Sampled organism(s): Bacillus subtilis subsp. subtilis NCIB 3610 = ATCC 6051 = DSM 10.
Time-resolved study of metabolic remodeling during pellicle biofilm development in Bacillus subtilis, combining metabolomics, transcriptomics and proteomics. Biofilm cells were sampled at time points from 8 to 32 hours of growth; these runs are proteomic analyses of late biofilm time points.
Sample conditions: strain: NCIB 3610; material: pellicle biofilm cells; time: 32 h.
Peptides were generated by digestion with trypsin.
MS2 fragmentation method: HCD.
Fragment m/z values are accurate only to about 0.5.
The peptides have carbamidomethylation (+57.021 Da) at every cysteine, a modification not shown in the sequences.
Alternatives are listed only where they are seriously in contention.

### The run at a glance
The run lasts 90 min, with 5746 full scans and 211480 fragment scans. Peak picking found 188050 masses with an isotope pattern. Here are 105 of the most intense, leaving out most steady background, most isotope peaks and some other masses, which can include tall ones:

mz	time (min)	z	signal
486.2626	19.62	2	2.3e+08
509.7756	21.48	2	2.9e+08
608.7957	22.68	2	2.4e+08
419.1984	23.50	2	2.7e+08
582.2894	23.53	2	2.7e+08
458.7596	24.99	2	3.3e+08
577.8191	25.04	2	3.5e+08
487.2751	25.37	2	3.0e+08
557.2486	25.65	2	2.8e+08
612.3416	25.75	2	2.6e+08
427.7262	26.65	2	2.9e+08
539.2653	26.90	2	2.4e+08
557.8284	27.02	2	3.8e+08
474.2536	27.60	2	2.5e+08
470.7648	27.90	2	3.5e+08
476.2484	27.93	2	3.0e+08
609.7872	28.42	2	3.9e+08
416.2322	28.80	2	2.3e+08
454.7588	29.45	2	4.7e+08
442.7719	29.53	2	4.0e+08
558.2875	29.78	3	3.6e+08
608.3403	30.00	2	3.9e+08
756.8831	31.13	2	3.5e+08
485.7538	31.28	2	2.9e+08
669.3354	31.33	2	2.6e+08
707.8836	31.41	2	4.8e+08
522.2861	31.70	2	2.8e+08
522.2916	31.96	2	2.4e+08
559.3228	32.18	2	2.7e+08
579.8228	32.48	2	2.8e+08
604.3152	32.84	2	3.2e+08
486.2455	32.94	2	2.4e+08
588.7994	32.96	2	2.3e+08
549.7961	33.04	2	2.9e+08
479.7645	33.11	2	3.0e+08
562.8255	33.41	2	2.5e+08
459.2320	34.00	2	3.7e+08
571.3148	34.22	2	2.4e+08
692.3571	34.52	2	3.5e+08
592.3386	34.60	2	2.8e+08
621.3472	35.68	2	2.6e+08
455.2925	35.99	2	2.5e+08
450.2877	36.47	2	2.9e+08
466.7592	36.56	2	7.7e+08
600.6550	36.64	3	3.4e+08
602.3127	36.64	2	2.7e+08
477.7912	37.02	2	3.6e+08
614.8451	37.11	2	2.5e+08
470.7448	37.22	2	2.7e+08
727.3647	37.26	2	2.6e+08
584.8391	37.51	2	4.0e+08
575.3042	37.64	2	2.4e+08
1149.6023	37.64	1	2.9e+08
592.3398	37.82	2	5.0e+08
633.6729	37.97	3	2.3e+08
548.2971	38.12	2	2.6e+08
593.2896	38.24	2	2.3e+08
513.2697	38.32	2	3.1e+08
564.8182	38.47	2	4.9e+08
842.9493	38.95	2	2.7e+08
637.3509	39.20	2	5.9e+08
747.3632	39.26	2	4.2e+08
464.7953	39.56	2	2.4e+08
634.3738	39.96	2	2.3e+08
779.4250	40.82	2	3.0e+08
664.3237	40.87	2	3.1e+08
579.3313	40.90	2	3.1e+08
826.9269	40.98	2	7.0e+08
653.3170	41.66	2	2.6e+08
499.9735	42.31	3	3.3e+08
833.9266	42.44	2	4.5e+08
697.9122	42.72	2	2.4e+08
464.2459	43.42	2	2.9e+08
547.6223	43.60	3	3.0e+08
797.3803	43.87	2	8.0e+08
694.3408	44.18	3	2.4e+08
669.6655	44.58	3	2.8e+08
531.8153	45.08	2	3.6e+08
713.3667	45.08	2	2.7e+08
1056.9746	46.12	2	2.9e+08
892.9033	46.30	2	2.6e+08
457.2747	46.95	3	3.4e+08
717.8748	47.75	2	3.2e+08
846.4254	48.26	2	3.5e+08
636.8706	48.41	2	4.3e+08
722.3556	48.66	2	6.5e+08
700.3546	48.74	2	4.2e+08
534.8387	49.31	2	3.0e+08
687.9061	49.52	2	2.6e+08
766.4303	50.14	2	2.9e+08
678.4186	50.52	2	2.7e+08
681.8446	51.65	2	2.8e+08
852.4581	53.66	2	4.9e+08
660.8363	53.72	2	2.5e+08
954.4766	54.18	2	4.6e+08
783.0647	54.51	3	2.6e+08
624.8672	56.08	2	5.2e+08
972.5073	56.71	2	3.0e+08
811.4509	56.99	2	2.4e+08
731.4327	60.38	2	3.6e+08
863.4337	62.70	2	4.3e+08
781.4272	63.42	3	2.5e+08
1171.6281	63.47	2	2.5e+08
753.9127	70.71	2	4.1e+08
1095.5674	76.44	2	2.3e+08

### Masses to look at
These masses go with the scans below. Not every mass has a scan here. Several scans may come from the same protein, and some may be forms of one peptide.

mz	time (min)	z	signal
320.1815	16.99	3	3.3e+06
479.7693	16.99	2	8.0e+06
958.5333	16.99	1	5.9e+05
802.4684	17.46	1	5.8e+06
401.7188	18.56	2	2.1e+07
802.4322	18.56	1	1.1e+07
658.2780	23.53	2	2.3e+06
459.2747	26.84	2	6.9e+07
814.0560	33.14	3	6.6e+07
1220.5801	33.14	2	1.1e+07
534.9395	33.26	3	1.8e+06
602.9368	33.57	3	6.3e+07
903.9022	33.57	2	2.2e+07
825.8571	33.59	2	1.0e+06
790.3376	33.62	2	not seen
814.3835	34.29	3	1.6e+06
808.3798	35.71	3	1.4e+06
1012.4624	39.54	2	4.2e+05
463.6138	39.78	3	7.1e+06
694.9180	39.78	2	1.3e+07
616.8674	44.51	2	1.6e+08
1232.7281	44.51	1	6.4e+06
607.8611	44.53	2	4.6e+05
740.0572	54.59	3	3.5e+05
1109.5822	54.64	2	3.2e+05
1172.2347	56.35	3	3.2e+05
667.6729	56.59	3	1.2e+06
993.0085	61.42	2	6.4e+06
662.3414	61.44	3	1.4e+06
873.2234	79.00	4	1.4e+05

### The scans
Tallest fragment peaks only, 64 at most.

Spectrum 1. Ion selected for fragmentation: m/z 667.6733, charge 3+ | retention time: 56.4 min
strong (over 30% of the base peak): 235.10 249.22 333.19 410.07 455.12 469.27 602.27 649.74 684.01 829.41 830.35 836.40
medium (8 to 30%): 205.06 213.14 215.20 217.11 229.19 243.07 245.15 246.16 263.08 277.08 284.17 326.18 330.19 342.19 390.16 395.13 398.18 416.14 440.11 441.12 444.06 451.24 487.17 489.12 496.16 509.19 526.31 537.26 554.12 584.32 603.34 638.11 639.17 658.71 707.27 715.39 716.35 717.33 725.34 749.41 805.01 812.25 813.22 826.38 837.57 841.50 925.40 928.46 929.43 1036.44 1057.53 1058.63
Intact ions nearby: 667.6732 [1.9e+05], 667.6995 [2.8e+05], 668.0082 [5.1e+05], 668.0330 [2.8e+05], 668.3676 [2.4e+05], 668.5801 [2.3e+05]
What each peak is: 205.06 b2 | 246.16 y2 | 333.19 y3 | 390.16 b4 | 489.12 b5 | 602.27 b6 | 603.34 b6 13C | 707.27 y6 | 836.40 y7 | 837.57 y7 13C | 1036.44 y9
Call: FGGQVLDTM(ox)SIENFISVK
Confidence in the match: 0.99
From: NADH dehydrogenase (ahpF, P42974)

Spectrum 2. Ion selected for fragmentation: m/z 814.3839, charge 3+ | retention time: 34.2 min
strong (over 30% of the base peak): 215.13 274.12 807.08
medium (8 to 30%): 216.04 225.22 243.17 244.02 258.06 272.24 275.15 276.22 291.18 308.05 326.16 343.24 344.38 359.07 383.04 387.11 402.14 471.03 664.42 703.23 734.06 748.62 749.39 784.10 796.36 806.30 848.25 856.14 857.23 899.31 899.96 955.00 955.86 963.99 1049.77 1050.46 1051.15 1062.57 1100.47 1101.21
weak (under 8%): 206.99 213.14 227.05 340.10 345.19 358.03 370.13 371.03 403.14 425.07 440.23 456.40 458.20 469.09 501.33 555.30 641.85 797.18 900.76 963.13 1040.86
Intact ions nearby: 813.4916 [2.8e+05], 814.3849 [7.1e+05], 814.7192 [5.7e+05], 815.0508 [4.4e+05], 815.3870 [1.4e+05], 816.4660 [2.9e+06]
What each peak is: 215.13 a2 | 225.22 b2-H2O | 243.17 b2 | 276.22 y2 | 326.16 b3-H2O | 344.38 b3 | 734.06 y20+++ | 806.30 y14++ | 848.25 y7 | 856.14 y15++ | 1049.77 y19++ | 1062.57 y9 | 1100.47 y20++
Call: EITGDQSVN(deam)GITYVDRETGEEK
Confidence in the match: 0.85
From: NADH dehydrogenase (ahpF, P42974)

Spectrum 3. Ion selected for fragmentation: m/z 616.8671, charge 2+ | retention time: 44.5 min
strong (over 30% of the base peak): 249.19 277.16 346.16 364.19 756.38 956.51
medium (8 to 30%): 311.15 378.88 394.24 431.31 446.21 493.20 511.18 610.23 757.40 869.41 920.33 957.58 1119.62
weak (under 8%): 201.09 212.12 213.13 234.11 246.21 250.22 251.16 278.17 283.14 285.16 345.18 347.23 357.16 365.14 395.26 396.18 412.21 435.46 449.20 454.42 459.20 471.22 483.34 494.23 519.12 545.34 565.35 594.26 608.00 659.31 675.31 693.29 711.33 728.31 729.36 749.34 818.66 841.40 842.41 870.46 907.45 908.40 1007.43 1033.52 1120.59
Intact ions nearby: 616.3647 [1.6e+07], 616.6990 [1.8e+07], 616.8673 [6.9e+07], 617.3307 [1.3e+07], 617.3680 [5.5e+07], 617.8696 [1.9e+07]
What each peak is: 246.21 y2 | 249.19 a2 | 277.16 b2 | 345.18 y3 | 346.16 b3-H2O | 364.19 b3 | 365.14 b3 13C | 378.88 y7++ | 446.21 y4 | 449.20 a4 | 459.20 b4-H2O | 545.34 y5 | 659.31 y6 | 756.38 y7 | 757.40 y7 13C | 869.41 y8 | 956.51 y9 | 957.58 y9 13C | 1119.62 y10 | 1120.59 y10 13C
Call: LYSLPNVTVVK
Confidence in the match: 0.99
From: NADH dehydrogenase (ahpF, P42974)

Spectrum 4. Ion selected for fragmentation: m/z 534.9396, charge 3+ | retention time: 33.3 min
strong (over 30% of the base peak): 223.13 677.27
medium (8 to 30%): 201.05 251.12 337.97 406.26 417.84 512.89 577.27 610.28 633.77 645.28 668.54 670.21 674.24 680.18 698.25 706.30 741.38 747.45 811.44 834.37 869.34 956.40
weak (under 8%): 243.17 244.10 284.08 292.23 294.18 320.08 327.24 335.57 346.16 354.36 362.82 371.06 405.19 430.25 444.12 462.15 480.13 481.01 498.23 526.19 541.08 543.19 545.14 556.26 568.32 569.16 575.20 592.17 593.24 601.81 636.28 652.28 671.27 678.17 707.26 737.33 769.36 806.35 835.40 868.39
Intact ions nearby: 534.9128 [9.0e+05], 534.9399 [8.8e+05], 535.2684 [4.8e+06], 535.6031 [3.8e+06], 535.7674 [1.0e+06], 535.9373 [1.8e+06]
What each peak is: 294.18 y2 | 405.19 y3-H2O | 417.84 y7++ | 462.15 b8++ | 556.26 b4 | 652.28 b5-H2O | 670.21 b5 | 671.27 b5 13C | 680.18 y5 | 737.33 y6 | 769.36 b6 | 834.37 y7 | 835.40 y7 13C
Call: WRNVNVPGEQEFK
Confidence in the match: 0.90
From: NADH dehydrogenase (ahpF, P42974)

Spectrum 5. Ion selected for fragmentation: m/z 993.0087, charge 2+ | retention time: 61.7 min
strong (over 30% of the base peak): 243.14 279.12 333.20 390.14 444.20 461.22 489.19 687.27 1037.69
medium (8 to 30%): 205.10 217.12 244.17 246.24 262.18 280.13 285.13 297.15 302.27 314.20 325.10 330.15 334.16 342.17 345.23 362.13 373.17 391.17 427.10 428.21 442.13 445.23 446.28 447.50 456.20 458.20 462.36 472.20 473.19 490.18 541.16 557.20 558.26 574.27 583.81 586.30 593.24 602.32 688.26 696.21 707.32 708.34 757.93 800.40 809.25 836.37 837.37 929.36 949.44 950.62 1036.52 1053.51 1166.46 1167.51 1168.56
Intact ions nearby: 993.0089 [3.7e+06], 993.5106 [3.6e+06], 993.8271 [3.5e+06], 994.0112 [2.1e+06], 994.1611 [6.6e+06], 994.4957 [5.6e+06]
Compared with scan 1, the neutral mass is about 16.00 Da lighter. The peaks in common include scan 1's b4, b5, b6, y2, y3, y6, y7 and y9.
What each peak is: 205.10 b2 | 246.24 y2 | 262.18 b3 | 333.20 y3 | 362.13 a4 | 373.17 b4-NH3 | 390.14 b4 | 391.17 b4 13C | 428.21 y4-H2O | 446.28 y4 | 461.22 a5 | 472.20 b5-NH3 | 489.19 b5 | 490.18 b5 13C | 574.27 a6 | 593.24 y5 | 602.32 b6 | 707.32 y6 | 800.40 b8-H2O | 836.37 y7 | 837.37 y7 13C | 949.44 b9 or y8 | 1036.52 y9
Call: FGGQVLDTMSIENFISVK
Confidence in the match: 0.99
From: NADH dehydrogenase (ahpF, P42974)

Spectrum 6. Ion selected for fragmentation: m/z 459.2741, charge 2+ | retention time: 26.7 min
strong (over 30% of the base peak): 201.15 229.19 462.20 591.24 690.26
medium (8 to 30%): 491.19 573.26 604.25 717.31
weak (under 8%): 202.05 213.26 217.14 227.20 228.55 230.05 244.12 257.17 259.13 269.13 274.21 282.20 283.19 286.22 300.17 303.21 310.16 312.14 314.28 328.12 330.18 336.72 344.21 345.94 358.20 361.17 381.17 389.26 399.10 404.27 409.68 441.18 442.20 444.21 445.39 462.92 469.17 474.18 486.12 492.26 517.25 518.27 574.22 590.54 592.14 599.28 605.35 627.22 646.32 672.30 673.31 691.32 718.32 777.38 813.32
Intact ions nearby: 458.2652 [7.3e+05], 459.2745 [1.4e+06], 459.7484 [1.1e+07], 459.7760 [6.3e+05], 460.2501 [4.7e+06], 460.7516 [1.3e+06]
What each peak is: 201.15 b2 | 314.28 b3 | 404.27 y4 | 491.19 y5 | 492.26 y5 13C | 604.25 y6 | 605.35 y6 13C | 672.30 b7 | 673.31 b7 13C | 717.31 y7 | 718.32 y7 13C
Call: TVILSTGAR
Confidence in the match: 0.80
From: NADH dehydrogenase (ahpF, P42974), if the peptide is right

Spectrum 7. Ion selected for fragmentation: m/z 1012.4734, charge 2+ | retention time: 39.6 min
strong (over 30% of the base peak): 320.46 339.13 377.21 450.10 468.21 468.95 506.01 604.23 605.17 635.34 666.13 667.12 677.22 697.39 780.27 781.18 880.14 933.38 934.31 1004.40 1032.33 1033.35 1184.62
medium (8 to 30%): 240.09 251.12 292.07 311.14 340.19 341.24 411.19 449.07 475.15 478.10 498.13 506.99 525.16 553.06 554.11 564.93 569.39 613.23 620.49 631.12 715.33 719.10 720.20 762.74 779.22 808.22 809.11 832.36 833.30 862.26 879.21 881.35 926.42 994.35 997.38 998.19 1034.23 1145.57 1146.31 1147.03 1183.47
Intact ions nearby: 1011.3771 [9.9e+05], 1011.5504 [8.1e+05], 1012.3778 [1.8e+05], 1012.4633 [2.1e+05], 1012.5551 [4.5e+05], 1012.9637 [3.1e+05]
What each peak is: -
Call: no peptide assigned

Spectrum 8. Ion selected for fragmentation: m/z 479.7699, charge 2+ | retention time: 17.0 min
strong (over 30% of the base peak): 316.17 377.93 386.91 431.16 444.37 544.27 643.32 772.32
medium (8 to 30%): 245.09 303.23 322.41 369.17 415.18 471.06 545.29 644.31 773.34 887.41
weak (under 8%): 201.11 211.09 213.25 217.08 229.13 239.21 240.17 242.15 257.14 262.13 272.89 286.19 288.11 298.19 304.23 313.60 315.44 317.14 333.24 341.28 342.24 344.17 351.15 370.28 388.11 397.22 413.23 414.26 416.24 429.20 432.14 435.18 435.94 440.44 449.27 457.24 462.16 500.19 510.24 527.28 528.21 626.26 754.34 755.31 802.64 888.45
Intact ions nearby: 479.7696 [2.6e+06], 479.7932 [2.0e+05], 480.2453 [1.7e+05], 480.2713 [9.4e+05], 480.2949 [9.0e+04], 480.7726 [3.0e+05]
What each peak is: 286.19 y2-NH3 | 288.11 a3 | 303.23 y2 | 316.17 b3 | 322.41 y5++ | 386.91 y6++ | 397.22 b4-H2O | 413.23 y3-H2O | 414.26 y3-NH3 | 415.18 b4 | 416.24 b4 13C | 431.16 y3 | 432.14 y3 13C | 444.37 y7++ | 500.19 a5 | 527.28 y4-NH3 | 544.27 y4 | 545.29 y4 13C | 626.26 y5-NH3 | 643.32 y5 | 644.31 y5 13C | 754.34 y6-H2O | 772.32 y6 | 773.34 y6 13C | 887.41 y7 | 888.45 y7 13C
Call: ADEVLQKR
Confidence in the match: 0.99
From: NADH dehydrogenase (ahpF, P42974)

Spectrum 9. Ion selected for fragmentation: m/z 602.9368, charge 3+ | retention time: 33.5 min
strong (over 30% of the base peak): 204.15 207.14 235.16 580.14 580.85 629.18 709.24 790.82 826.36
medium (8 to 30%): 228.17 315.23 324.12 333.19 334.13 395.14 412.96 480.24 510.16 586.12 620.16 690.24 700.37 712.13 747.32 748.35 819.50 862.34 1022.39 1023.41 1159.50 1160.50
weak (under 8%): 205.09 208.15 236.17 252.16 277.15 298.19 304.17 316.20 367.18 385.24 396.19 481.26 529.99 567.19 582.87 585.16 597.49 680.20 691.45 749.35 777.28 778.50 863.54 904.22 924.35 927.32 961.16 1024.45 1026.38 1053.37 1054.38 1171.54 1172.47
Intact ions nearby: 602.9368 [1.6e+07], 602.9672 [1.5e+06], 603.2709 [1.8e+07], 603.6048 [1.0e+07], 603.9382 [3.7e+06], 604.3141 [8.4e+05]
What each peak is: 204.15 y2 | 228.17 b3 | 315.23 y3-H2O | 333.19 y3 | 480.24 y4 | 481.26 y4 13C | 580.14 y10++ | 629.18 y11++ | 690.24 y6 | 709.24 y12++ | 747.32 y7 | 748.35 y7 13C | 790.82 y13++ | 862.34 y8 | 927.32 b8-H2O | 1022.39 y9 | 1159.50 y10
Call: GVAYCPHCDGPLFEGK
Confidence in the match: 0.99
From: NADH dehydrogenase (ahpF, P42974)

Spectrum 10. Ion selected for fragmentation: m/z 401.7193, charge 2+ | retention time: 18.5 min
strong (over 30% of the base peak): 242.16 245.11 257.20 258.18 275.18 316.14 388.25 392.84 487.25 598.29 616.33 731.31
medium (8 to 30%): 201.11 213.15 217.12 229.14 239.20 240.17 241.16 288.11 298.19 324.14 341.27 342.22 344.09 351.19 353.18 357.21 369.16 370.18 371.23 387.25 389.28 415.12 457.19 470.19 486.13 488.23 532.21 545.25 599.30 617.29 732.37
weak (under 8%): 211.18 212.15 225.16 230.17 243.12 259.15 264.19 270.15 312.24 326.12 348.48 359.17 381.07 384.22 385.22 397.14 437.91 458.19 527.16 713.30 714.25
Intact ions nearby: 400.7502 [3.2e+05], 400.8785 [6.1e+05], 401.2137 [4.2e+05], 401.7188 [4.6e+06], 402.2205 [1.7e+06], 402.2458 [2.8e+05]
Against scan 8, the neutral mass is about 156.10 Da lighter. Shared peaks include scan 8's b3 and b4. Moved by the same mass: that scan's y3 to 275.18 (y2 here), y4 to 388.25 (y3 here), y5 to 487.25 (y4 here), y6 to 616.33 (y5 here), y7 to 731.31 (y6 here).
What each peak is: 257.20 y2-H2O | 275.18 y2 | 288.11 a3 | 316.14 b3 | 388.25 y3 | 389.28 y3 13C | 392.84 precursor-H2O++ | 397.14 b4-H2O | 415.12 b4 | 487.25 y4 | 488.23 y4 13C | 616.33 y5 | 617.29 y5 13C | 713.30 y6-H2O | 731.31 y6 | 732.37 y6 13C
Call: ADEVLQK
Confidence in the match: 0.90
From: NADH dehydrogenase (ahpF, P42974)

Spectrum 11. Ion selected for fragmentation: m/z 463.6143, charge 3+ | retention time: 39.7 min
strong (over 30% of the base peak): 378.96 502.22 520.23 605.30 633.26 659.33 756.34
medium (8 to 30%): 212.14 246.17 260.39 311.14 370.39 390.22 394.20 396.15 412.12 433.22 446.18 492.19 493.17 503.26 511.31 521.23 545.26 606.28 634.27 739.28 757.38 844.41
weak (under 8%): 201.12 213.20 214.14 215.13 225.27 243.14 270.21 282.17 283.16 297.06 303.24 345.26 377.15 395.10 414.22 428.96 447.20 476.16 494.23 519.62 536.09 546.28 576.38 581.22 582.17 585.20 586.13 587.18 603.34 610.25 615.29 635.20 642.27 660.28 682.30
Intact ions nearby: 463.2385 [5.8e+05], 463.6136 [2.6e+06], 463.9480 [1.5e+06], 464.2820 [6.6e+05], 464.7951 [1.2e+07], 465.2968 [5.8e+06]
Relative to scan 3, this peptide measures about 156.10 Da heavier. Recurring here: that scan's y2, y3, y4, y5, y6, y7 and y7++. Moved by the same mass: scan 3's b2 to 433.22 (b3 here), b3 to 520.23 (b4 here).
What each peak is: 246.17 y2 | 270.21 b2 | 345.26 y3 | 378.96 y7++ | 433.22 b3 | 446.18 y4 | 447.20 y4 13C | 492.19 a4 | 502.22 b4-H2O | 503.26 b4-H2O 13C | 520.23 b4 | 521.23 b4 13C | 545.26 y5 | 546.28 y5 13C | 605.30 a5 | 615.29 b5-H2O | 633.26 b5 | 634.27 b5 13C | 659.33 y6 | 660.28 y6 13C | 756.34 y7 | 757.38 y7 13C | 844.41 b7
Call: RLYSLPNVTVVK
Confidence in the match: 0.99
From: NADH dehydrogenase (ahpF, P42974)

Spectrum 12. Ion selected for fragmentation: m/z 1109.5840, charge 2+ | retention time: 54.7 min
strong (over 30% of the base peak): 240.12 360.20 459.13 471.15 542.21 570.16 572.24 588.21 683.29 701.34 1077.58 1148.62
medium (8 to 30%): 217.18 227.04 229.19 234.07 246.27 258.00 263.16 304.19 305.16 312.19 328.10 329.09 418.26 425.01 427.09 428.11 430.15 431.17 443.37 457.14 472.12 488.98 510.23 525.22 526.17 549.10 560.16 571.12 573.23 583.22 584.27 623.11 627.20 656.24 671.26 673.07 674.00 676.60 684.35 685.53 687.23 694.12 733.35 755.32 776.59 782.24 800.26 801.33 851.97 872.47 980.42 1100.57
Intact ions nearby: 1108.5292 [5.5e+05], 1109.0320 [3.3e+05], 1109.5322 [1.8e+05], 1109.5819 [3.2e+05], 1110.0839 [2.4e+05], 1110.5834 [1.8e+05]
What each peak is: 227.04 b2 | 246.27 y2 | 471.15 b4-H2O | 472.12 b4-H2O 13C | 510.23 y4 | 560.16 a5 | 570.16 b5-H2O | 571.12 b5-H2O 13C | 588.21 b5 | 683.29 b6-H2O | 684.35 b6-H2O 13C | 701.34 b6 | 800.26 b7 | 801.33 b7 13C | 980.42 y10 | 1100.57 precursor-H2O++ | 1148.62 y12
Call: EPFDVLVVGGGPAGASAAIYTAR
Confidence in the match: 0.99
From: NADH dehydrogenase (ahpF, P42974)

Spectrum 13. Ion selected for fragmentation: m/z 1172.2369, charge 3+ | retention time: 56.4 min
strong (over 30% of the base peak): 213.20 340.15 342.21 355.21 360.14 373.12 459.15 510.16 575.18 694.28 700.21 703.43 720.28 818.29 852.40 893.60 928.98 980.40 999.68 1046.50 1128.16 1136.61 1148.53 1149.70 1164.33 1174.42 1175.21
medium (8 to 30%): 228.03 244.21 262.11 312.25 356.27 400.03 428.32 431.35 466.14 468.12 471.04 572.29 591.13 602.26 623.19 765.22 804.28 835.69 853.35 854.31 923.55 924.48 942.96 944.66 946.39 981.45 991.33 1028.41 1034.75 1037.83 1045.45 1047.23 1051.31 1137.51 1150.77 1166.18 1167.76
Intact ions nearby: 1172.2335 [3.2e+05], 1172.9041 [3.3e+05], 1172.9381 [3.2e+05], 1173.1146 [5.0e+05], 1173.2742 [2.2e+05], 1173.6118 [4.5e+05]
Compared with scan 12, this peptide measures about 1296.54 Da heavier. The peaks in common include that scan's y4, y10 and y12.
What each peak is: 228.03 y2-H2O | 312.25 y5++ | 510.16 y4 | 623.19 y5 | 694.28 y6 | 765.22 y7 | 835.69 b16++ | 852.40 y8 | 853.35 y8 13C | 942.96 b18++ | 980.40 y10 | 981.45 y10 13C | 999.68 b19++ | 1045.45 y22++ | 1051.31 y11 | 1148.53 y12 | 1149.70 y12 13C | 1166.18 precursor-H2O+++
Call: MGSGTDASEFADKEPFDVLVVGGGPAGASAAIYTAR
Confidence in the match: 0.90
From: NADH dehydrogenase (ahpF, P42974)

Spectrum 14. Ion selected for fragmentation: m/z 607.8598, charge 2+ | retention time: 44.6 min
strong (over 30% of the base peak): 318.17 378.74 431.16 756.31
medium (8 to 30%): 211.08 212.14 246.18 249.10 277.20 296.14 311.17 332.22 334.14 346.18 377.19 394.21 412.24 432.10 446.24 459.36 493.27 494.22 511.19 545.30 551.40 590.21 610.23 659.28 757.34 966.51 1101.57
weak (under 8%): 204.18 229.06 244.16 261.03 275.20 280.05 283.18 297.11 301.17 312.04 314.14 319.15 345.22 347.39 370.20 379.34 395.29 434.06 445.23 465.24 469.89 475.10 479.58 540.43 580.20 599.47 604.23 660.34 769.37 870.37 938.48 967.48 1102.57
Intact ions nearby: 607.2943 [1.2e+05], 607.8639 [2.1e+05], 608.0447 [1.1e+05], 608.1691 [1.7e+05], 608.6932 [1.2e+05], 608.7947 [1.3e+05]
Against scan 3, this peptide measures about 18.01 Da lighter. Shared peaks include scan 3's b2, y2, y3, y4, y5, y6, y7 and y7++. Shifted by that mass: that scan's b3 to 346.18, y9 to 938.48, y10 to 1101.57.
What each peak is: 229.06 y2-NH3 | 246.18 y2 | 249.10 a2 | 277.20 b2 | 318.17 a3 | 345.22 y3 | 346.18 b3 | 378.74 y7++ | 431.16 a4 | 446.24 y4 | 459.36 b4 | 469.89 y9++ | 545.30 y5 | 551.40 y10++ | 659.28 y6 | 660.34 y6 13C | 756.31 y7 | 757.34 y7 13C | 769.37 b7 | 870.37 b8 | 938.48 y9 | 1101.57 y10 | 1102.57 y10 13C
Call: LYS(-h2o)LPNVTVVK
Confidence in the match: 0.90
From: NADH dehydrogenase (ahpF, P42974)

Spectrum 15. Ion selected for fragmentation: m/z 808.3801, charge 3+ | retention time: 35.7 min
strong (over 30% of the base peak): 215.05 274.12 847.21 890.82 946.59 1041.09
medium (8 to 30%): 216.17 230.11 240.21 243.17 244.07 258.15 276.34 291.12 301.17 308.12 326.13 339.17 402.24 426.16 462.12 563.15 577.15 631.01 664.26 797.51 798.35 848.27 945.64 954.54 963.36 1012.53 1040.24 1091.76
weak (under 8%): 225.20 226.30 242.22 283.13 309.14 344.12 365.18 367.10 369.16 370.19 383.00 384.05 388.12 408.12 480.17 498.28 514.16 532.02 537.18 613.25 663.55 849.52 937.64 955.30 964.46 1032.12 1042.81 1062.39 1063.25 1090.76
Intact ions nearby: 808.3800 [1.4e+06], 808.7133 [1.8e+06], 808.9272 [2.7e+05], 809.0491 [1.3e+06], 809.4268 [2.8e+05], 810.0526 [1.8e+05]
Against scan 2, the neutral mass is about 18.01 Da lighter. The peaks in common include scan 2's b2, b3, y2 and y9. Moved by the same mass, divided by the ion's charge: that scan's y14++ to 797.51, y15++ to 847.21.
What each peak is: 215.05 a2 | 225.20 b2-H2O | 243.17 b2 | 258.15 y2-H2O | 276.34 y2 | 326.13 b3-H2O | 344.12 b3 | 388.12 y3-NH3 | 462.12 y4 | 498.28 b5-H2O | 563.15 y5 | 613.25 y10++ | 664.26 y11++ | 797.51 y14++ | 847.21 y15++ | 890.82 y16++ | 954.54 y17++ | 963.36 y8 | 964.46 y8 13C | 1062.39 y9
Call: EITGDQSVN(-nh3)GITYVDRETGEEK
Confidence in the match: 0.70
From: NADH dehydrogenase (ahpF, P42974), if the peptide is right

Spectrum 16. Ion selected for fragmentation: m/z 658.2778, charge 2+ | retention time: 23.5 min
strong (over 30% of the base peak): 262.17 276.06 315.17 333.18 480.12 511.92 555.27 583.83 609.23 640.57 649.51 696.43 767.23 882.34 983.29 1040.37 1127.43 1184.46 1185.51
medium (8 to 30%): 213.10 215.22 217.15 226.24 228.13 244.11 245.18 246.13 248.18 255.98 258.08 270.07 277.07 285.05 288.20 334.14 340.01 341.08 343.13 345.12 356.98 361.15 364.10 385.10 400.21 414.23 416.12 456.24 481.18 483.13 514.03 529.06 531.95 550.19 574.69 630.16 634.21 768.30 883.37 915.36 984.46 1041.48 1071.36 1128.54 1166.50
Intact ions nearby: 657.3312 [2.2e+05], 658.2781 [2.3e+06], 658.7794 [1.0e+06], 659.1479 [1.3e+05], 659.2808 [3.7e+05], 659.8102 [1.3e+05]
What each peak is: 244.11 y2-H2O | 248.18 a3 | 258.08 b3-H2O | 262.17 y2 | 276.06 b3 | 315.17 y3-H2O or b4-H2O | 333.18 y3 | 416.12 b5-H2O | 480.12 y4 | 481.18 y4 13C | 609.23 y5 | 649.51 precursor-H2O++ | 696.43 y6 | 767.23 y7 | 768.30 y7 13C | 882.34 y8 | 883.37 y8 13C | 983.29 y9 or b10 | 1040.37 y10 | 1041.48 y10 13C | 1127.43 y11 | 1128.54 y11 13C | 1166.50 y12-H2O | 1184.46 y12 | 1185.51 y12 13C
Call: MGSGTDASEFADK
Confidence in the match: 0.99
From: NADH dehydrogenase (ahpF, P42974)

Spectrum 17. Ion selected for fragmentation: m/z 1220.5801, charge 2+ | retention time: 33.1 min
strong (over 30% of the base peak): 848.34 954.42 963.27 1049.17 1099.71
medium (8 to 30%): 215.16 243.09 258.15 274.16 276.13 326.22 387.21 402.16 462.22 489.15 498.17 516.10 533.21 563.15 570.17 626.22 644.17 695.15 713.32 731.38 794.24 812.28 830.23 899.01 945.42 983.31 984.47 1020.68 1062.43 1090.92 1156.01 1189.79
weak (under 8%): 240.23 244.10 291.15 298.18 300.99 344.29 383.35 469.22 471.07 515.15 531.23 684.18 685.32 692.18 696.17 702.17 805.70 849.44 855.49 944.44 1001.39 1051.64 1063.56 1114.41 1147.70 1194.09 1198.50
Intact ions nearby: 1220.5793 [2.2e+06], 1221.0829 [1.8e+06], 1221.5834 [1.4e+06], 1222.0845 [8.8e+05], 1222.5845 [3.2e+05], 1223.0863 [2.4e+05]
Against scan 2, the neutral mass is about 0.98 Da lighter. The peaks in common include that scan's b2, y2, y7 and y9.
What each peak is: 215.16 a2 | 243.09 b2 | 258.15 y2-H2O | 276.13 y2 | 326.22 b3-H2O | 387.21 y3-H2O | 462.22 y4 | 498.17 b5-H2O | 516.10 b5 | 563.15 y5 | 626.22 b6-H2O | 644.17 b6 | 692.18 y6 | 713.32 b7-H2O | 731.38 b7 | 812.28 b8-H2O | 830.23 b8 | 848.34 y7 | 849.44 y7 13C | 855.49 y15++ | 899.01 y16++ | 944.44 b9 | 945.42 y8-H2O | 963.27 y8 | 983.31 b10-H2O | 1001.39 b10 | 1020.68 y18++ | 1049.17 y19++ | 1062.43 y9 | 1063.56 y9 13C | 1099.71 y20++ | 1114.41 b11 | 1156.01 y21++ | 1198.50 b12-NH3
Call: EITGDQSVNGITYVDRETGEEK
Confidence in the match: 0.99
From: NADH dehydrogenase (ahpF, P42974)

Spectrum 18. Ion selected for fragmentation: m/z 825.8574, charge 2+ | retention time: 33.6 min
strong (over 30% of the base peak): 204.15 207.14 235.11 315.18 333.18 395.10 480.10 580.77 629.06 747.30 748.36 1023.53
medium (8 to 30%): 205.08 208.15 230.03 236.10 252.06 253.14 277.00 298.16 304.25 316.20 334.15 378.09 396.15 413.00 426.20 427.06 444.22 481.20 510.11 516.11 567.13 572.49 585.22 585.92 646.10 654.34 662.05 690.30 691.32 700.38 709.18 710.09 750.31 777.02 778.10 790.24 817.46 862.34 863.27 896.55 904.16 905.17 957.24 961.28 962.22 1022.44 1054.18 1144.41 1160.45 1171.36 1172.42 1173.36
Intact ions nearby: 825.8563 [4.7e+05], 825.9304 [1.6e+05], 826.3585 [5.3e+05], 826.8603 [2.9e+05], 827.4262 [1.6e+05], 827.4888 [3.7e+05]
Compared with scan 9, the neutral mass is about 156.09 Da lighter. The two peak together, so the shorter may have broken off the longer in the ion source. Shared peaks include scan 9's y2, y3, y4, y6, y7, y8 and y9.
What each peak is: 204.15 y2 | 207.14 a2 | 235.11 b2 | 315.18 y3-H2O | 333.18 y3 | 395.10 b3 | 480.10 y4 | 629.06 y11++ or b5 | 690.30 y6 | 691.32 y6 13C | 747.30 y7 | 862.34 y8 | 904.16 b7 | 961.28 b8 | 1022.44 y9 | 1171.36 b10
Call: AYCPHCDGPLFEGK
Confidence in the match: 0.99
From: NADH dehydrogenase (ahpF, P42974)

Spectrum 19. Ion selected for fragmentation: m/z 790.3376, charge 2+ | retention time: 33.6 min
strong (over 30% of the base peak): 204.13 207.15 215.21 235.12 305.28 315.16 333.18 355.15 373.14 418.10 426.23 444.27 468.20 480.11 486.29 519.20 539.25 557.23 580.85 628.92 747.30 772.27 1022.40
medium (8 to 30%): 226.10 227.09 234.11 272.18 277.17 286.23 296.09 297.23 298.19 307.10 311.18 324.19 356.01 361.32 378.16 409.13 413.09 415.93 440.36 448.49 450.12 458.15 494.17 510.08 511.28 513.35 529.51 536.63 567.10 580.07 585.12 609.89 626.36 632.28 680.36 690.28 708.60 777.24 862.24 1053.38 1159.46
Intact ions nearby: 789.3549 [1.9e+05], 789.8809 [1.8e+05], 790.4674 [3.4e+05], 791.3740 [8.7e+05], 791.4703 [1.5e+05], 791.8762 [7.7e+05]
Against scan 18, this peptide measures about 71.04 Da lighter. Shared peaks include that scan's y2, y3, y4, y6, y7, y8 and y9. Shifted by that mass: scan 18's b3 to 324.19 (b2 here).
What each peak is: 204.13 y2 | 296.09 a2 | 324.19 b2 | 333.18 y3 | 480.11 y4 | 628.92 y11++ | 690.28 y6 | 747.30 y7 | 862.24 y8 | 1022.40 y9 | 1159.46 y10
Call: YCPHCDGPLFEGK
Confidence in the match: 0.99
From: NADH dehydrogenase (ahpF, P42974)

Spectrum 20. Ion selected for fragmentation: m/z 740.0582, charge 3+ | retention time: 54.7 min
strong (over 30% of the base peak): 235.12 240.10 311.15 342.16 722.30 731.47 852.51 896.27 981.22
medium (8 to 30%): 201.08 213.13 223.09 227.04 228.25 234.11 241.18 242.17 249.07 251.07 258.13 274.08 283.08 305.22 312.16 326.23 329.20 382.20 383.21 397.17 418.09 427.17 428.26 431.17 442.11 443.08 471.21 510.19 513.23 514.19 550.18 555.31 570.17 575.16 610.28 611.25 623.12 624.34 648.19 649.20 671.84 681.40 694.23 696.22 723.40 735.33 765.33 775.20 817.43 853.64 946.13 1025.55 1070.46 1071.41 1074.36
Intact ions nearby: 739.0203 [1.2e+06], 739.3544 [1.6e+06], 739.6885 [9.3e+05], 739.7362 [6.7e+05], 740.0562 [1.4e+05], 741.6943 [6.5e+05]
Relative to scan 13, this peptide measures about 1296.54 Da lighter. The peaks in common include that scan's y4, y6, y7 and y8.
What each peak is: 227.04 b2 | 471.21 b4-H2O | 510.19 y4 | 570.17 b5-H2O | 575.16 y12++ or b12-H2O++ | 648.19 b14++ | 694.23 y6 | 765.33 y7 | 852.51 y8 | 853.64 y8 13C | 1070.46 b11
Call: EPFDVLVVGGGPAGASAAIYTAR
Confidence in the match: 0.90
From: NADH dehydrogenase (ahpF, P42974)

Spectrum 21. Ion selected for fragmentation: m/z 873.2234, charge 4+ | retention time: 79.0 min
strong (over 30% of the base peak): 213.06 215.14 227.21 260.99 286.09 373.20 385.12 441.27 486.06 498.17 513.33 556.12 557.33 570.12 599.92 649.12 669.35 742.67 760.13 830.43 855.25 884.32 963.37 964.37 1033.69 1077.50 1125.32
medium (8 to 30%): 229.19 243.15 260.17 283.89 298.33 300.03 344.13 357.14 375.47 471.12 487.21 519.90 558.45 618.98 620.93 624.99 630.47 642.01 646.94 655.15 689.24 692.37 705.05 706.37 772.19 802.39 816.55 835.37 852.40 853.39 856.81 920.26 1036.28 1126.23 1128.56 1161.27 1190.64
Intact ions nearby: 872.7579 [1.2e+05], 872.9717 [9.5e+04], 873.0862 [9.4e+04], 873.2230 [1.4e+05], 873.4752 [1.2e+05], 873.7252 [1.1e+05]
What each peak is: 215.14 b2 | 243.15 y2-NH3 | 260.17 y2 | 286.09 b3 | 357.14 a4 | 385.12 b4 | 486.06 y4 | 498.17 b5 | 557.33 y5 | 558.45 y5 13C | 620.93 b14++ | 669.35 b8 | 852.40 b10-H2O | 1033.69 y19++ | 1128.56 y10-H2O | 1161.27 y22++
Call: DVAVIGGGNSGIEAAIDLAGIVN(deam)HVTVLEFAPELK
Confidence in the match: 0.35
Competing matches: DVAVIGGGNSGIEAAIDLAGIVNHVTVLEFAPELK selected as M+1 (prob. 0.15)
The extra dalton could be deamidation or an isotope peak.
From: NADH dehydrogenase (ahpF, P42974), if the peptide is right

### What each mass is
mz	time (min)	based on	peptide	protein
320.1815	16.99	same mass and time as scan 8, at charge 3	ADEVLQKR	ahpF
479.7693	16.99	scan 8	ADEVLQKR	ahpF
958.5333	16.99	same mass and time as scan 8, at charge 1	ADEVLQKR	ahpF
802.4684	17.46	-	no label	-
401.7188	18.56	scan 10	ADEVLQK	ahpF
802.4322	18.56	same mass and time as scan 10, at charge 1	ADEVLQK	ahpF
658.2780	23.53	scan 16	MGSGTDASEFADK	ahpF
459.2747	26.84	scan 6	TVILSTGAR (uncertain)	ahpF, if the peptide is right
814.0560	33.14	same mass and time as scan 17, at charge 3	EITGDQSVNGITYVDRETGEEK	ahpF
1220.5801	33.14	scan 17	EITGDQSVNGITYVDRETGEEK	ahpF
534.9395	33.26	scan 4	WRNVNVPGEQEFK	ahpF
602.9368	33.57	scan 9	GVAYCPHCDGPLFEGK	ahpF
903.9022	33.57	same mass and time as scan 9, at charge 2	GVAYCPHCDGPLFEGK	ahpF
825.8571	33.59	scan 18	AYCPHCDGPLFEGK	ahpF
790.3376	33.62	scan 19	YCPHCDGPLFEGK	ahpF
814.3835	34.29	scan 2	EITGDQSVN(deam)GITYVDRETGEEK	ahpF
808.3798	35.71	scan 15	EITGDQSVN(-nh3)GITYVDRETGEEK (uncertain)	ahpF, if the peptide is right
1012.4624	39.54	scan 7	no label	-
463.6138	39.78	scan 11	RLYSLPNVTVVK	ahpF
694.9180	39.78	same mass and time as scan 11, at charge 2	RLYSLPNVTVVK	ahpF
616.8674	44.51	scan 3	LYSLPNVTVVK	ahpF
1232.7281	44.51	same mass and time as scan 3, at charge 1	LYSLPNVTVVK	ahpF
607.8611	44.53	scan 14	LYS(-h2o)LPNVTVVK	ahpF
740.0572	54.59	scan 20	EPFDVLVVGGGPAGASAAIYTAR	ahpF
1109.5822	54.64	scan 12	EPFDVLVVGGGPAGASAAIYTAR	ahpF
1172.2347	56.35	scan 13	MGSGTDASEFADKEPFDVLVVGGGPAGASAAIYTAR	ahpF
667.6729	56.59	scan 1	FGGQVLDTM(ox)SIENFISVK	ahpF
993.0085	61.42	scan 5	FGGQVLDTMSIENFISVK	ahpF
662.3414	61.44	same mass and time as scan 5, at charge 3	FGGQVLDTMSIENFISVK	ahpF
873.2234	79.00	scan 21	DVAVIGGGNSGIEAAIDLAGIVN(deam)HVTVLEFAPELK (only a guess)	ahpF, if the peptide is right

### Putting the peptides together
- Scans 1, 2, 3, 4, 5, 8, 9, 10, 11, 12, 13, 14, 16, 17, 18, 19 and 20: 13 peptides of NADH dehydrogenase (ahpF, P42974). These scans cover residues 194-229, 241-258, 318-330, 333-348, 384-402 and 408-429 of its 509 residues. Scans 6, 15 and 21 may belong here too.